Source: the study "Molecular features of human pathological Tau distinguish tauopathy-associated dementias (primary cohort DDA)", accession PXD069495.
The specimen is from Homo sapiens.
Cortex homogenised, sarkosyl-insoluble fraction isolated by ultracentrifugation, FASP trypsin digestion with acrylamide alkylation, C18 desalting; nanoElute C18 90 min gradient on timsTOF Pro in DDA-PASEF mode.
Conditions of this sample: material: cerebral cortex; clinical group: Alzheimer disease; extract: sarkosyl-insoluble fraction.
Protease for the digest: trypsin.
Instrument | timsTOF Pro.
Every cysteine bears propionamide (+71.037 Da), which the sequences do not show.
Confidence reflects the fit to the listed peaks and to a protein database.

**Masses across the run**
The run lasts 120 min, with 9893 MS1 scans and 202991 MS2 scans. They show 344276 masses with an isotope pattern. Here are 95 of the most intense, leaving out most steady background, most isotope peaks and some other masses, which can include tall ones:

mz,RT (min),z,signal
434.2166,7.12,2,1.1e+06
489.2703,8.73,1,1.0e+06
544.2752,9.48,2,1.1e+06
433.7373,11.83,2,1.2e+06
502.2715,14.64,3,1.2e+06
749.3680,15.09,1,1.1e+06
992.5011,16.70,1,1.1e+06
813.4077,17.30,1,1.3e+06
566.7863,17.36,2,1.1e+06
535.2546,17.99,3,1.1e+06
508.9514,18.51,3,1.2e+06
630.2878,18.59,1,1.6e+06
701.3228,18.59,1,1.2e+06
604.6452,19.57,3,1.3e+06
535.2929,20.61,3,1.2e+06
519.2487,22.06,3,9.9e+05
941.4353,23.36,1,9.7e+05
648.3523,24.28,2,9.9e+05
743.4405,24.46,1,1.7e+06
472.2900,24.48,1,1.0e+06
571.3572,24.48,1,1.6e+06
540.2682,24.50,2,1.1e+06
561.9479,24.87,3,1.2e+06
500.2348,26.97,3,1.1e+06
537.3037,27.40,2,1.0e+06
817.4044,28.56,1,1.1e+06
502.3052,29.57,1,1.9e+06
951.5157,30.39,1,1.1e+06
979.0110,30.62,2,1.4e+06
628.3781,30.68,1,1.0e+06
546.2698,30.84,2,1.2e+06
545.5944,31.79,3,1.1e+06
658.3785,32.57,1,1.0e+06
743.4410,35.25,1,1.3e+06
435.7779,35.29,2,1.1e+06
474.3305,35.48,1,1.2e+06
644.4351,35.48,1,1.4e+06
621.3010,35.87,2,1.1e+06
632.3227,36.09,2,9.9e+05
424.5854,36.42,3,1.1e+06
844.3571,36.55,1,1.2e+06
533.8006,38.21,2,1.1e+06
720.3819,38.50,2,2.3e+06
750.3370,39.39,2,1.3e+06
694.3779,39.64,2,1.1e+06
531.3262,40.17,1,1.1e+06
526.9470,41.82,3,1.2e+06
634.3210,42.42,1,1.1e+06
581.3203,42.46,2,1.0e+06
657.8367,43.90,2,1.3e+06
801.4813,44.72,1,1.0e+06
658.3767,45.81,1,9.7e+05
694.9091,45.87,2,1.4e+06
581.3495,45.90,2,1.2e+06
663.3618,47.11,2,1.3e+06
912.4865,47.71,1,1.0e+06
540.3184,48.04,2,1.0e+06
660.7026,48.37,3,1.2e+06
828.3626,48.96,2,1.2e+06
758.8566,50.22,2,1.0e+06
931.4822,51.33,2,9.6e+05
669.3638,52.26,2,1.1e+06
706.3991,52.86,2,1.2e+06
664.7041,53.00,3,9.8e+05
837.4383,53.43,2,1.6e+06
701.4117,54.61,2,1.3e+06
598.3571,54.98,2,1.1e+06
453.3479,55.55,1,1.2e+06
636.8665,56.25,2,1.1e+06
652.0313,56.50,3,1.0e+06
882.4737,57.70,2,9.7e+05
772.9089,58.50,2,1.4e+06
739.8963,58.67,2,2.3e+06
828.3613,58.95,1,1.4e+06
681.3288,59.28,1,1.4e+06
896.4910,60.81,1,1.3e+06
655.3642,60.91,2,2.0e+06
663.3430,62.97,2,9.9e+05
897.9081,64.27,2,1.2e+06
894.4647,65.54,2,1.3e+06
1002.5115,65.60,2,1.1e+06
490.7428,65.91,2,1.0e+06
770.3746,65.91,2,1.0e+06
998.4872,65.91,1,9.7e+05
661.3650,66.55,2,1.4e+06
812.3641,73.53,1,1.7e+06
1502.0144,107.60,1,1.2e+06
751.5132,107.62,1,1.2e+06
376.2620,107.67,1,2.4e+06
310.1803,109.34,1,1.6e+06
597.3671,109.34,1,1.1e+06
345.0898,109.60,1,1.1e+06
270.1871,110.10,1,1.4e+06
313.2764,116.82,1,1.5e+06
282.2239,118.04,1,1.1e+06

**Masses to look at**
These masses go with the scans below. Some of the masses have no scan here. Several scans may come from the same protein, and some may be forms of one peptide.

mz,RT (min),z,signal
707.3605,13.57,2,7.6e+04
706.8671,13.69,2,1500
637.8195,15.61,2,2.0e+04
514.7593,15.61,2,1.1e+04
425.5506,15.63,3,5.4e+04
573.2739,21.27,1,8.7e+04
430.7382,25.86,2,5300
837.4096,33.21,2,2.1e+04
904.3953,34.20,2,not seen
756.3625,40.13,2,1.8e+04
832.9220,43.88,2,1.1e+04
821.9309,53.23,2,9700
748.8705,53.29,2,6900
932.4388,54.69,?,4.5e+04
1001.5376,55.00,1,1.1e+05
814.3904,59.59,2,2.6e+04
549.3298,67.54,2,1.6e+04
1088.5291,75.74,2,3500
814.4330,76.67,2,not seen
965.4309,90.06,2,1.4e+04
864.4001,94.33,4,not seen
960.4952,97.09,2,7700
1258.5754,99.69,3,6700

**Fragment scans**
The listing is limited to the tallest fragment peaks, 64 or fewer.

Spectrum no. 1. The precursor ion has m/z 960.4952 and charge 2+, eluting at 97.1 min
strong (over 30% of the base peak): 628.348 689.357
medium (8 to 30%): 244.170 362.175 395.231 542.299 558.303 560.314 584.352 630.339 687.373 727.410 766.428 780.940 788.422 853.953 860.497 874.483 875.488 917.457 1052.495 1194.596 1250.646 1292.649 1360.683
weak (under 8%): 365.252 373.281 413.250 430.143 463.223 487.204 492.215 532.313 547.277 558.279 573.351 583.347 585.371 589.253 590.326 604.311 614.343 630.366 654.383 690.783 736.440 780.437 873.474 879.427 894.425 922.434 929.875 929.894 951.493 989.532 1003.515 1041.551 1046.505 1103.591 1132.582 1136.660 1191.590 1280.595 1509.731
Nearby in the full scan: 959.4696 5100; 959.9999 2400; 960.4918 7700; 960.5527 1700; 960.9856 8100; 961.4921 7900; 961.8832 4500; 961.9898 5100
Interpretation: TPITFEVEEFVPCIPK (0.98)
Source protein: Dedicator of cytokinesis protein 9 (DOCK9, Q9BZ29)
Fragment ions:
244.170  y2
628.348  y5
727.410  y6
874.483  y7
1003.515  y8
1132.582  y9
1360.683  y11
560.314  b5
689.357  b6
788.422  b7
917.457  b8
1046.505  b9
1292.649  b11
558.279  y9-NH3²⁺
395.231  b4-H2O
542.299  b5-H2O
532.313  a5
951.493  p-H2O²⁺
487.204  int EVEE
687.373  int PITFEV

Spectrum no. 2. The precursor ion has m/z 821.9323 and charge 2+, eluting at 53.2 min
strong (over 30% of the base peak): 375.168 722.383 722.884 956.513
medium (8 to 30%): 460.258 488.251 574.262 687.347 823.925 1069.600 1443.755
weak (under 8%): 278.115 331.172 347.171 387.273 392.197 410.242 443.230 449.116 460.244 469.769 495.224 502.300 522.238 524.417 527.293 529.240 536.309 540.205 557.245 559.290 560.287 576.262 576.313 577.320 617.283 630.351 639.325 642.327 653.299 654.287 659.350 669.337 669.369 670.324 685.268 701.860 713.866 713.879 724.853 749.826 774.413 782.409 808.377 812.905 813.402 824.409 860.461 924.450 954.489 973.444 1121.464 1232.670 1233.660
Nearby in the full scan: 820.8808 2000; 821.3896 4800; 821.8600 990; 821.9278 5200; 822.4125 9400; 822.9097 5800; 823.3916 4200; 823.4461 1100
Interpretation: AQPNYIPTQQDVLR (0.99)
Source protein: Guanine nucleotide-binding protein G(i) subunit alpha-1 (GNAI1, P63096)
Fragment ions:
387.273  y3
502.300  y4
630.351  y5
956.513  y8
1069.600  y9
1232.670  y10
1443.755  y12
722.383  y12²⁺
574.262  b5
687.347  b6
713.866  y12-NH3²⁺
557.245  b5-NH3
669.337  b6-H2O
670.324  b6-NH3
659.350  a6
278.115  int NY
375.168  int PNY
488.251  int PNYI
722.884  y12²⁺ M+1

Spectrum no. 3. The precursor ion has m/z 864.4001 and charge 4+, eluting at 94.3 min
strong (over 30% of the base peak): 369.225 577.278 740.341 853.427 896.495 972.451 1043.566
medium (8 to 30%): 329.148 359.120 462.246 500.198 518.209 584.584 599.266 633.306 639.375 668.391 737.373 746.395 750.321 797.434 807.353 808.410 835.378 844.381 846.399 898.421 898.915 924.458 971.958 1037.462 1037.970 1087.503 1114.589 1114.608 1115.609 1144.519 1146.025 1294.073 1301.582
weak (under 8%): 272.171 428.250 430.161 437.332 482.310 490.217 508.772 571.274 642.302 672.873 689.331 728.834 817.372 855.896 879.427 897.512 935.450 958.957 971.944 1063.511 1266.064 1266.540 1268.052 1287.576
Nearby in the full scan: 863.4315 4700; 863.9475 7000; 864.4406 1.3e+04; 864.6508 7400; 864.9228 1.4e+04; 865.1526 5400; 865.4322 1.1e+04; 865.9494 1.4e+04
Interpretation: none found

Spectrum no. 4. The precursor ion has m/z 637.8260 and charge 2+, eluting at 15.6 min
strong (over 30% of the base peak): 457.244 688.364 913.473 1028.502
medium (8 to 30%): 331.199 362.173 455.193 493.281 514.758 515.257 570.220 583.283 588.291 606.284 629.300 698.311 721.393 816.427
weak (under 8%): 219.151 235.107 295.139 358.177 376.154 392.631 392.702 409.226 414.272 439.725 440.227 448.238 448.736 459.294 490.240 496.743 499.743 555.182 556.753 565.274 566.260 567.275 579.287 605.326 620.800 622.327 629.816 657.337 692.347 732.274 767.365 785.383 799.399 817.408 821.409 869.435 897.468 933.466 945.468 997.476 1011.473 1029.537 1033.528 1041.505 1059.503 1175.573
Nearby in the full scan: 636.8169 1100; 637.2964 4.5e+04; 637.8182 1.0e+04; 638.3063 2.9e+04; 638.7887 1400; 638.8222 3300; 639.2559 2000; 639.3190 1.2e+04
Interpretation: VFDPQNDKPSK (0.99)
Source protein: Actin-related protein 2/3 complex subunit 3 (ARPC3, O15145)
Fragment ions:
331.199  y3
459.294  y4
688.364  y6
816.427  y7
913.473  y8
457.244  y8²⁺
1028.502  y9
514.758  y9²⁺
1175.573  y10
588.291  y10²⁺
362.173  b3
1041.505  b9
799.399  y7-NH3
448.238  y8-H2O²⁺
448.736  y8-NH3²⁺
1011.473  y9-NH3
579.287  y10-H2O²⁺
219.151  a2
455.193  int DPQN
583.283  int PQNDK
515.257  y9²⁺ M+1
Likely co-fragmented peptide: YDEM[+15.9949]VESMKK, charge 2, m/z 638.29; its peaks: y4 493.281, b4 555.182, y5 622.327, y6 721.393, y8 997.476

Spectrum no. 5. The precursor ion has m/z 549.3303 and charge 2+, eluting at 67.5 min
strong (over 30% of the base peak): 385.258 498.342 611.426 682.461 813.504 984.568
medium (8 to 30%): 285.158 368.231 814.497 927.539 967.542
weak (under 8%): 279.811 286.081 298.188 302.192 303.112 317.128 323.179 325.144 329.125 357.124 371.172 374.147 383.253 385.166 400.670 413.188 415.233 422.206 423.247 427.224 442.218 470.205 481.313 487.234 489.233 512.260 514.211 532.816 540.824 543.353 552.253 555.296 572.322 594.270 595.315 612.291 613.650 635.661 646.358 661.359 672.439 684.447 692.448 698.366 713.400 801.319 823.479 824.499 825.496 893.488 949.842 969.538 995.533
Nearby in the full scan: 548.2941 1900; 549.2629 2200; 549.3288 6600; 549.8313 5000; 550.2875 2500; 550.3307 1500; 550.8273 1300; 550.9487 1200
Interpretation: IGNMALLPIR (0.99)
Source protein: Actin-related protein 2/3 complex subunit 3 (ARPC3, O15145)
Fragment ions:
385.258  y3
498.342  y4
611.426  y5
682.461  y6
813.504  y7
927.539  y8
984.568  y9
285.158  b3
487.234  b5
713.400  b7
368.231  y3-NH3
481.313  y4-NH3
967.542  y9-NH3
470.205  b5-NH3
540.824  p-NH3²⁺
303.112  int GNM
317.128  int NMA

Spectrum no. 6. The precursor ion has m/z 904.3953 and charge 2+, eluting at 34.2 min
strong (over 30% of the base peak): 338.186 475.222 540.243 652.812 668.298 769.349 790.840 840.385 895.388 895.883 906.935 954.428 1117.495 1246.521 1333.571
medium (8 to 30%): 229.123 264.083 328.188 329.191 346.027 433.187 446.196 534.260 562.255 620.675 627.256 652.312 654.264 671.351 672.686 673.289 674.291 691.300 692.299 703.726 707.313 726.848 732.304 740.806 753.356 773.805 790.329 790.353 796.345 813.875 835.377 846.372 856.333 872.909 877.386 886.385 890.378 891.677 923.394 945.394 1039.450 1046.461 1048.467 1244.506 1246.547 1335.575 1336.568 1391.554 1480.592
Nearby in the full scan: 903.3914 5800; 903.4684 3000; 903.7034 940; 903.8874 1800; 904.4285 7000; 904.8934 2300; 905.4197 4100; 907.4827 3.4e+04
Interpretation: VEVM[+15.9949]SEYNATQSDYR (0.99)
Source protein: Syntaxin-1A (STX1A, Q16623)
Fragment ions:
338.186  y2
540.243  y4
668.298  y5
769.349  y6
840.385  y7
954.428  y8
1117.495  y9
1246.521  y10
1333.571  y11
1480.592  y12
740.806  y12²⁺
790.329  y13²⁺
229.123  b2
328.188  b3
475.222  b4
562.255  b5
691.300  b6
1039.450  b9
673.289  b6-H2O
534.260  a5
895.388  p-H2O²⁺
895.883  p-NH3²⁺

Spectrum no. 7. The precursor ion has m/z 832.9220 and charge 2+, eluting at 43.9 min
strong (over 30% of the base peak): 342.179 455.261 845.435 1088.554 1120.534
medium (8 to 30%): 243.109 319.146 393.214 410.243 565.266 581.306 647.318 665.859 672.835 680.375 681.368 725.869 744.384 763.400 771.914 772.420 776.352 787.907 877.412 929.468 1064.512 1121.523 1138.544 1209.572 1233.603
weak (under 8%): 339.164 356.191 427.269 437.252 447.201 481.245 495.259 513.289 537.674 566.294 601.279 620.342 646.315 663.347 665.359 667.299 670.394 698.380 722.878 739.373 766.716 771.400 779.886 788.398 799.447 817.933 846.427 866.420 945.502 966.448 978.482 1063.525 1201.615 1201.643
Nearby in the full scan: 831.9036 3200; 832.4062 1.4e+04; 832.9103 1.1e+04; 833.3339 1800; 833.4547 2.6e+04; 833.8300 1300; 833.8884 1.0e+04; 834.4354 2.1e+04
Interpretation: unassigned

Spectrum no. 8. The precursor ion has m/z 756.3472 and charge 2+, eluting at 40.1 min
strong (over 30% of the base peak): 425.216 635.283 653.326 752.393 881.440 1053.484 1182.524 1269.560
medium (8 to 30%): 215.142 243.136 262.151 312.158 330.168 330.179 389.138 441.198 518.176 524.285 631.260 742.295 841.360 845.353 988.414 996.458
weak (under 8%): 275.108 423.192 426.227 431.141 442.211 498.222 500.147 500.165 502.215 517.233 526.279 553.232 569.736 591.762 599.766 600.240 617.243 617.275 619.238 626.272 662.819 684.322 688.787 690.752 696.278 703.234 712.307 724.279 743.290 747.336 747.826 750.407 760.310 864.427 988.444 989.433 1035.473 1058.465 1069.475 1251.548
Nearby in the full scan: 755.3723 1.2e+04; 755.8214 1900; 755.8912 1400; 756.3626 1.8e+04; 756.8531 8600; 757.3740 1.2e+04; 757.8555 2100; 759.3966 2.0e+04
Interpretation: EISEGDEVEVYSR (0.99)
Source protein: RNA-binding protein FXR1 (FXR1, P51114)
Fragment ions:
262.151  y2
425.216  y3
524.285  y4
653.326  y5
752.393  y6
881.440  y7
996.458  y8
1053.484  y9
1182.524  y10
591.762  y10²⁺
1269.560  y11
635.283  y11²⁺
243.136  b2
330.168  b3
631.260  b6
760.310  b7
988.414  b9
864.427  y7-NH3
1035.473  y9-H2O
1251.548  y11-H2O
626.272  y11-H2O²⁺
312.158  b3-H2O
441.198  b4-H2O
498.222  b5-H2O
742.295  b7-H2O
841.360  b8-H2O
1069.475  b10-H2O
215.142  a2
747.336  p-H2O²⁺
747.826  p-NH3²⁺
431.141  int EGDE

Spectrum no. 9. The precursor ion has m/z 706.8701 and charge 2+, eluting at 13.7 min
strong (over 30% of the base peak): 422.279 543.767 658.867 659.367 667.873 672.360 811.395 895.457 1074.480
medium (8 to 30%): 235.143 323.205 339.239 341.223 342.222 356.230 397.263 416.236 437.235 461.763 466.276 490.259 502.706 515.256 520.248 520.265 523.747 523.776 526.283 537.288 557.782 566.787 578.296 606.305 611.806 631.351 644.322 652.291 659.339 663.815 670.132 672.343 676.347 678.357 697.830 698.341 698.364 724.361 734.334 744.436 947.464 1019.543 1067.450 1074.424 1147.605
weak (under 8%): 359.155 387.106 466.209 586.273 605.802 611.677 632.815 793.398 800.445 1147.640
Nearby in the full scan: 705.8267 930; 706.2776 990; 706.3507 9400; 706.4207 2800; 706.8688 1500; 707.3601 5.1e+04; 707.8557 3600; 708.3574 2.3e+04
Interpretation: HQQSSTLGNSVVR (0.90)
Source protein: Dedicator of cytokinesis protein 9 (DOCK9, Q9BZ29)
Fragment ions:
631.351  y6
744.436  y7
1019.543  y10
1147.605  y11
356.230  y3-NH3
698.341  p-NH3²⁺

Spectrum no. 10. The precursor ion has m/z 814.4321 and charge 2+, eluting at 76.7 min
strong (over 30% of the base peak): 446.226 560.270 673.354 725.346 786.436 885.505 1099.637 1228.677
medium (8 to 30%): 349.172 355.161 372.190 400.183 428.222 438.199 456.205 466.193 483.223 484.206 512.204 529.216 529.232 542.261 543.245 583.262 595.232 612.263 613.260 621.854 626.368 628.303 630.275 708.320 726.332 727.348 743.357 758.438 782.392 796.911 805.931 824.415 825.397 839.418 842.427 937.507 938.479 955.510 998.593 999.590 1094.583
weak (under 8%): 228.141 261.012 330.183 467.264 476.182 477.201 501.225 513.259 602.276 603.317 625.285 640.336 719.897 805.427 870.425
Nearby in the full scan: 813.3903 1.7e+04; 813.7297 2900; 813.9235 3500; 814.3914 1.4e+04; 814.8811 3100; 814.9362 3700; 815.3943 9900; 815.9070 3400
Interpretation: GDNLETLVLLNPSDK (0.99)
Source protein: Microtubule-associated protein 1S (MAP1S, Q66K74)
Fragment ions:
349.172  y3
446.226  y4
560.270  y5
673.354  y6
786.436  y7
885.505  y8
998.593  y9
1099.637  y10
1228.677  y11
400.183  b4
529.232  b5
630.275  b6
743.357  b7
842.427  b8
955.510  b9
542.261  y5-H2O
543.245  y5-NH3
719.897  y13-NH3²⁺
512.204  b5-NH3
612.263  b6-H2O
725.346  b7-H2O
726.332  b7-NH3
824.415  b8-H2O
825.397  b8-NH3
937.507  b9-H2O
938.479  b9-NH3
372.190  a4
602.276  a6
805.427  p-H2O²⁺
805.931  p-H2O²⁺ M+1
999.590  y9 M+1

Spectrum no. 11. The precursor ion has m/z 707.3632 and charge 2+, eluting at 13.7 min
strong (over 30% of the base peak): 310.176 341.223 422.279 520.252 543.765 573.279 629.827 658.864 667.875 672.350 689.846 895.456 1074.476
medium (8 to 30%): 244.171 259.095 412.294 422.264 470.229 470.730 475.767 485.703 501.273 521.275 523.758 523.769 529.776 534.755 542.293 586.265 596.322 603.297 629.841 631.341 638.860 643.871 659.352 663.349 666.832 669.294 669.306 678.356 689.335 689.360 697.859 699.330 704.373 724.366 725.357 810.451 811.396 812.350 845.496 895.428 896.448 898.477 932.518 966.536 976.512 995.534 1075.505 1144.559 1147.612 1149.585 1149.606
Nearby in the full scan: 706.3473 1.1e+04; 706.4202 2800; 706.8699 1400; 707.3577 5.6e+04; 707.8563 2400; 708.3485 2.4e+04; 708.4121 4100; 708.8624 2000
Interpretation: HQ[+0.9840]QSSTLGNSVVR (0.20); alternatively HQQSSTLGNSVVR at M+1 (0.20)
Source protein: Dedicator of cytokinesis protein 9 (DOCK9, Q9BZ29), if the peptide is right
Fragment ions under the best match:
631.341  y6
845.496  y8
932.518  y9
1147.612  y11
501.273  y10-H2O²⁺
629.827  y12-H2O²⁺

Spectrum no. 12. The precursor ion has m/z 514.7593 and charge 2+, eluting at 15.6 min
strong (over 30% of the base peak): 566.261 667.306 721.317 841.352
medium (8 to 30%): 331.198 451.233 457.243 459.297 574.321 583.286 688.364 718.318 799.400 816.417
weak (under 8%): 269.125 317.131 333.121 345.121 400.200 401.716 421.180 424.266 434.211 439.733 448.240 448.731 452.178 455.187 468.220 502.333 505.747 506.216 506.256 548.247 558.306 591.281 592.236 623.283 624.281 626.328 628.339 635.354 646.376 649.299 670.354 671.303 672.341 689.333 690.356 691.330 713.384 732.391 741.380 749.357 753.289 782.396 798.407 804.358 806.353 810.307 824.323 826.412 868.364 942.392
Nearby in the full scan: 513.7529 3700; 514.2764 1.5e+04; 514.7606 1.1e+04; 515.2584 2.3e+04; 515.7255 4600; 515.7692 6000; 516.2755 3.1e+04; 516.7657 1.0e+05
Relative to scan 4, this peptide measures about 246.13 Da lighter. The peaks in common include scan 4's y3, y4, y6, y7 and y8²⁺.
Interpretation: DPQNDKPSK (0.99)
Source protein: Actin-related protein 2/3 complex subunit 3 (ARPC3, O15145)
Fragment ions:
331.198  y3
459.297  y4
574.321  y5
688.364  y6
816.417  y7
457.243  y8²⁺
455.187  b4
670.354  y6-H2O
798.407  y7-H2O
799.400  y7-NH3
400.200  y7-NH3²⁺
448.240  y8-H2O²⁺
448.731  y8-NH3²⁺
505.747  p-H2O²⁺
583.286  int PQNDK

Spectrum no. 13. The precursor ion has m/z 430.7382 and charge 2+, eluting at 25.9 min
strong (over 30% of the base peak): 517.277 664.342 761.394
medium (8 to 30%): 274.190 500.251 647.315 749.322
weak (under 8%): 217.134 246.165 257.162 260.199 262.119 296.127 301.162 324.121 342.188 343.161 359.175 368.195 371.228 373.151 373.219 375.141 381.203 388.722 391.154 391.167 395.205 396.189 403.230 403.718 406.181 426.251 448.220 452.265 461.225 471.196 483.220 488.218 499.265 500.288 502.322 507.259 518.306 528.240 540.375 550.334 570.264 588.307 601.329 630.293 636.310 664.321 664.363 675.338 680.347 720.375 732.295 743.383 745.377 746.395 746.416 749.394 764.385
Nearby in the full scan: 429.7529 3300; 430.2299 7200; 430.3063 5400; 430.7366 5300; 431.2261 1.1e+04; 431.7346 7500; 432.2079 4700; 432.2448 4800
Interpretation: VPFNEVR (0.99)
Source protein: RNA-binding protein FXR1 (FXR1, P51114)
Fragment ions:
274.190  y2
403.230  y3
517.277  y4
664.342  y5
761.394  y6
381.203  y6²⁺
257.162  y2-NH3
499.265  y4-H2O
500.251  y4-NH3
647.315  y5-NH3
743.383  y6-H2O
570.264  b5-NH3
262.119  int FN
343.161  int NEV
359.175  int PFN
488.218  int PFNE

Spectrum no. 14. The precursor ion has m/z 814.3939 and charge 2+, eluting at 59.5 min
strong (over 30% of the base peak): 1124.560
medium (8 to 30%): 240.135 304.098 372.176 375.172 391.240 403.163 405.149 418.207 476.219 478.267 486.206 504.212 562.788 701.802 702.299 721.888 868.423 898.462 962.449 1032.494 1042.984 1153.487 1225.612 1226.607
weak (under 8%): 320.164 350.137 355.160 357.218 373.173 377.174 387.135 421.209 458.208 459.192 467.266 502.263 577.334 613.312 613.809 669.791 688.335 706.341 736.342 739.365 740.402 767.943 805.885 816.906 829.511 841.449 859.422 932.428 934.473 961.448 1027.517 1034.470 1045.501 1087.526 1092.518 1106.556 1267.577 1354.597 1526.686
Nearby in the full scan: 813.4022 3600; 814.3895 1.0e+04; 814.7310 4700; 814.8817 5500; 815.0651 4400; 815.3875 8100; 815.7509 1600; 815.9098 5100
Interpretation: MGDVTPEGTYVSPFK (0.99)
Source protein: Peroxisomal acyl-coenzyme A oxidase 3 (ACOX3, O15254)
Fragment ions:
391.240  y3
478.267  y4
577.334  y5
740.402  y6
841.449  y7
898.462  y8
1027.517  y9
1124.560  y10
562.788  y10²⁺
1225.612  y11
613.312  y11²⁺
304.098  b3
403.163  b4
504.212  b5
1106.556  y10-H2O
486.206  b5-H2O
375.172  a4
476.219  a5
805.885  p-NH3²⁺
373.173  int GDVT
421.209  int GTYV
613.809  y11²⁺ M+1
1226.607  y11 M+1

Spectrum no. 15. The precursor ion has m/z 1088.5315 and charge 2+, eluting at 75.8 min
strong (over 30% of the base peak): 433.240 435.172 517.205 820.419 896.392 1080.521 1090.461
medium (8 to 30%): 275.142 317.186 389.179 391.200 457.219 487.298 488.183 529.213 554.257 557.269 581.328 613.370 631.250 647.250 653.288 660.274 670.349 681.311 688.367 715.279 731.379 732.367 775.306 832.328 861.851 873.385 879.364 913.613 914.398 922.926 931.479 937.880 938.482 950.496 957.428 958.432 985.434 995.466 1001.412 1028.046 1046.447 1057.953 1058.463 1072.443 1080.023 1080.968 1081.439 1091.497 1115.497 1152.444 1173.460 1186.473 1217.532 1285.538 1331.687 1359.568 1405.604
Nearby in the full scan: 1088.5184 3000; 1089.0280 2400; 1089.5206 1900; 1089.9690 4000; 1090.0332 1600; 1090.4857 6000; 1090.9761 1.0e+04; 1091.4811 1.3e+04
Interpretation: WNTDNTLGTEITVEDQLAR (0.90)
Source protein: Non-selective voltage-gated ion channel VDAC1 (VDAC1, P21796)
Fragment ions:
487.298  y4
731.379  y6
931.479  y8
1331.687  y12
938.482  y17²⁺
517.205  b4
631.250  b5
715.279  b6-NH3
985.434  b9-H2O
1080.023  p-NH3²⁺
1080.521  p-NH3²⁺ M+1

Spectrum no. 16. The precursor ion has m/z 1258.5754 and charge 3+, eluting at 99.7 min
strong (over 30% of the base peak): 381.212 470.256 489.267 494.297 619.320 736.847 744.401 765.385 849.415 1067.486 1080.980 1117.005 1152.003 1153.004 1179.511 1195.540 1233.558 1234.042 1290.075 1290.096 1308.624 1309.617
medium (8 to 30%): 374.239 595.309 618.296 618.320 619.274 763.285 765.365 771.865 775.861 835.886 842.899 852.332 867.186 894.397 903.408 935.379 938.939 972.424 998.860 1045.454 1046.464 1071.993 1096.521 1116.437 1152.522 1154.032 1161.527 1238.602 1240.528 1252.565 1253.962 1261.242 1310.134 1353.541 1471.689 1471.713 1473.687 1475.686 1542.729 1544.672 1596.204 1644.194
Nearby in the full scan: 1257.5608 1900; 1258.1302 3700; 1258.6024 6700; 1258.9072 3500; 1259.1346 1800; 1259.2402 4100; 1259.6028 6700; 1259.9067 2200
Interpretation: SPLTICYPEYAGSNTYEEAAAYIQCQFEDLNK (0.90)
Source protein: Guanine nucleotide-binding protein G(i) subunit alpha-1 (GNAI1, P63096)
Fragment ions:
374.239  y3
489.267  y4
618.320  y5
765.385  y6
1067.486  y8
1195.540  y9
1308.624  y10
1471.689  y11
1542.729  y12
771.865  y12²⁺
842.899  y14²⁺
1544.672  y26²⁺
849.415  b7
1309.617  b11
1152.003  y19-H2O²⁺
1152.522  y19-NH3²⁺
381.212  b4-H2O
494.297  b5-H2O
1252.565  p-H2O³⁺

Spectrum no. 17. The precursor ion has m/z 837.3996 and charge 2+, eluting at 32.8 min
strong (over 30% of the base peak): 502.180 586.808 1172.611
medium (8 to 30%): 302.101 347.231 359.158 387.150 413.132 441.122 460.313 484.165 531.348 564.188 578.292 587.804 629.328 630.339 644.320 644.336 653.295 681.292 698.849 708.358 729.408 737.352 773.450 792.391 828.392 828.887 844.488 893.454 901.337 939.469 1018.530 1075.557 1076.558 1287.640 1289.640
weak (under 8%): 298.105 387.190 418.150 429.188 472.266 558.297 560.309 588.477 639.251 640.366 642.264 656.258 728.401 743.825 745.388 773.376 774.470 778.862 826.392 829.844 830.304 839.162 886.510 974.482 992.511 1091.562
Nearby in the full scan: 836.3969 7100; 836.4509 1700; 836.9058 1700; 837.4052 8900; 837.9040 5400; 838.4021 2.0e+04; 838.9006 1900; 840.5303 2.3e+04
Interpretation: AEGEDPGCANQALISK (0.99)
Source protein: Rho GTPase-activating protein 23 (ARHGAP23, Q9P227)
Fragment ions:
347.231  y3
460.313  y4
531.348  y5
773.450  y7
844.488  y8
1018.530  y9
1075.557  y10
1172.611  y11
586.808  y11²⁺
1287.640  y12
644.320  y12²⁺
737.352  y14²⁺
387.150  b4
502.180  b5
656.258  b7
830.304  b8
901.337  b9
578.292  y11-NH3²⁺
484.165  b5-H2O
359.158  a4
828.392  p-H2O²⁺
828.887  p-NH3²⁺
642.264  int PGCANQ
1076.558  y10 M+1

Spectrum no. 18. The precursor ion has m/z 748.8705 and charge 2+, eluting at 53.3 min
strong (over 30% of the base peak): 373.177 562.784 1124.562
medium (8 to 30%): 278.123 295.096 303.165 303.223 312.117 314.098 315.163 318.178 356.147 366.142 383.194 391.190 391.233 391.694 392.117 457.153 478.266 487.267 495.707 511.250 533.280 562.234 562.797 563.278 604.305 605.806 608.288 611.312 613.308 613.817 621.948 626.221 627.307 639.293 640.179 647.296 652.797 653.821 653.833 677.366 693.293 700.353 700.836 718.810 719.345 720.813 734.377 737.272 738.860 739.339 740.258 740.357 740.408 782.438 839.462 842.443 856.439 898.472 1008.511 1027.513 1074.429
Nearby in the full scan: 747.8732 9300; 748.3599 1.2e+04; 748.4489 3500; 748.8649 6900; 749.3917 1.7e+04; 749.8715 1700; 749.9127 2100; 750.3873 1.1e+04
Compared with scan 14, the neutral mass is about 131.05 Da lighter. Shared peaks include that scan's y3, y4, y6, y8, y9, y10, y10²⁺ and y11²⁺.
Interpretation: GDVTPEGTYVSPFK (0.99)
Source protein: Peroxisomal acyl-coenzyme A oxidase 3 (ACOX3, O15254)
Fragment ions:
391.233  y3
478.266  y4
740.408  y6
898.472  y8
1027.513  y9
1124.562  y10
562.784  y10²⁺
613.308  y11²⁺
373.177  b4
604.305  y11-H2O²⁺
653.833  y12-H2O²⁺
740.357  p-NH3²⁺

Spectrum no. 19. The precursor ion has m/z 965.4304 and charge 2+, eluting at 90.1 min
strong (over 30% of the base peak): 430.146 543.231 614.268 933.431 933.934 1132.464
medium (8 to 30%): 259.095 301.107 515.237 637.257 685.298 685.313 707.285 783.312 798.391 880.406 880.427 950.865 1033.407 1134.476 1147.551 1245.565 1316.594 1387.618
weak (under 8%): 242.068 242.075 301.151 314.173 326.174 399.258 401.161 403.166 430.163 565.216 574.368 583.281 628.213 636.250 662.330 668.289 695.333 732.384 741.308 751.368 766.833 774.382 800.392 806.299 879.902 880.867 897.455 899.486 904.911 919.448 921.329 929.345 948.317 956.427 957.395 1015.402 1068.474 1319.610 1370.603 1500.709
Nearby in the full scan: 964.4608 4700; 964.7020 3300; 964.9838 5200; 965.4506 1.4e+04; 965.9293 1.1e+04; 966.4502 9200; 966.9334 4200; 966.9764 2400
Interpretation: MEQPGAAASGAGGGSEEPGGGR (0.60)
Source protein: Protein diaphanous homolog 2 (DIAPH2, O60879), if the peptide is right
Fragment ions:
1245.565  y15
1316.594  y16
1387.618  y17
543.231  b5
614.268  b6
685.298  b7
1370.603  y17-NH3
685.313  y17-H2O²⁺
668.289  b7-NH3
1068.474  b13-NH3
515.237  a5
956.427  p-H2O²⁺
301.151  int AAAS

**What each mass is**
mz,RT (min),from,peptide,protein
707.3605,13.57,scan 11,HQ[+0.9840]QSSTLGNSVVR (only a guess),"DOCK9, if the peptide is right"
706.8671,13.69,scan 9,HQQSSTLGNSVVR,DOCK9
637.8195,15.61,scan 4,VFDPQNDKPSK,ARPC3
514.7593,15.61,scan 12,DPQNDKPSK,ARPC3
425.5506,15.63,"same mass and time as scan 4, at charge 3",VFDPQNDKPSK,ARPC3
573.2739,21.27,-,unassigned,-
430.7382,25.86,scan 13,VPFNEVR,FXR1
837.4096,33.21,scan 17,AEGEDPGCANQALISK,ARHGAP23
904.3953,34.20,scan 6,VEVM[+15.9949]SEYNATQSDYR,STX1A
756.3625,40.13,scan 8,EISEGDEVEVYSR,FXR1
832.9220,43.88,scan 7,unassigned,-
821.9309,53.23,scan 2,AQPNYIPTQQDVLR,GNAI1
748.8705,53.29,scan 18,GDVTPEGTYVSPFK,ACOX3
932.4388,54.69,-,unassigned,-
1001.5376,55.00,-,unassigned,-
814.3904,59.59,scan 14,MGDVTPEGTYVSPFK,ACOX3
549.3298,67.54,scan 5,IGNMALLPIR,ARPC3
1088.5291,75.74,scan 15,WNTDNTLGTEITVEDQLAR,VDAC1
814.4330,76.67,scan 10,GDNLETLVLLNPSDK,MAP1S
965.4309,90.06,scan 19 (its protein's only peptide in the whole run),MEQPGAAASGAGGGSEEPGGGR (uncertain),"DIAPH2, if the peptide is right (rests on one peptide)"
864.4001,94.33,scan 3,unassigned,-
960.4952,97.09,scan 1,TPITFEVEEFVPCIPK,DOCK9
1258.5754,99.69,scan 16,SPLTICYPEYAGSNTYEEAAAYIQCQFEDLNK,GNAI1

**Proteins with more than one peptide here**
- Scans 1 and 9: 2 peptides of Dedicator of cytokinesis protein 9 (DOCK9, Q9BZ29). These scans cover residues 616-631 and 1279-1291 of its 2069 residues. Scan 11 may belong here too.
- Scans 2 and 16: 2 peptides of Guanine nucleotide-binding protein G(i) subunit alpha-1 (GNAI1, P63096). These scans cover residues 163-176 and 281-312 of its 354 residues.
- Scans 4, 5 and 12: 3 peptides of Actin-related protein 2/3 complex subunit 3 (ARPC3, O15145). These scans cover residues 16-25 and 148-158 of its 178 residues.
- Scans 8 and 13: 2 peptides of RNA-binding protein FXR1 (FXR1, P51114). These scans cover residues 42-48 and 58-70 of its 621 residues.
- Scans 14 and 18: 2 peptides of Peroxisomal acyl-coenzyme A oxidase 3 (ACOX3, O15254). These scans cover residues 277-291 of its 700 residues.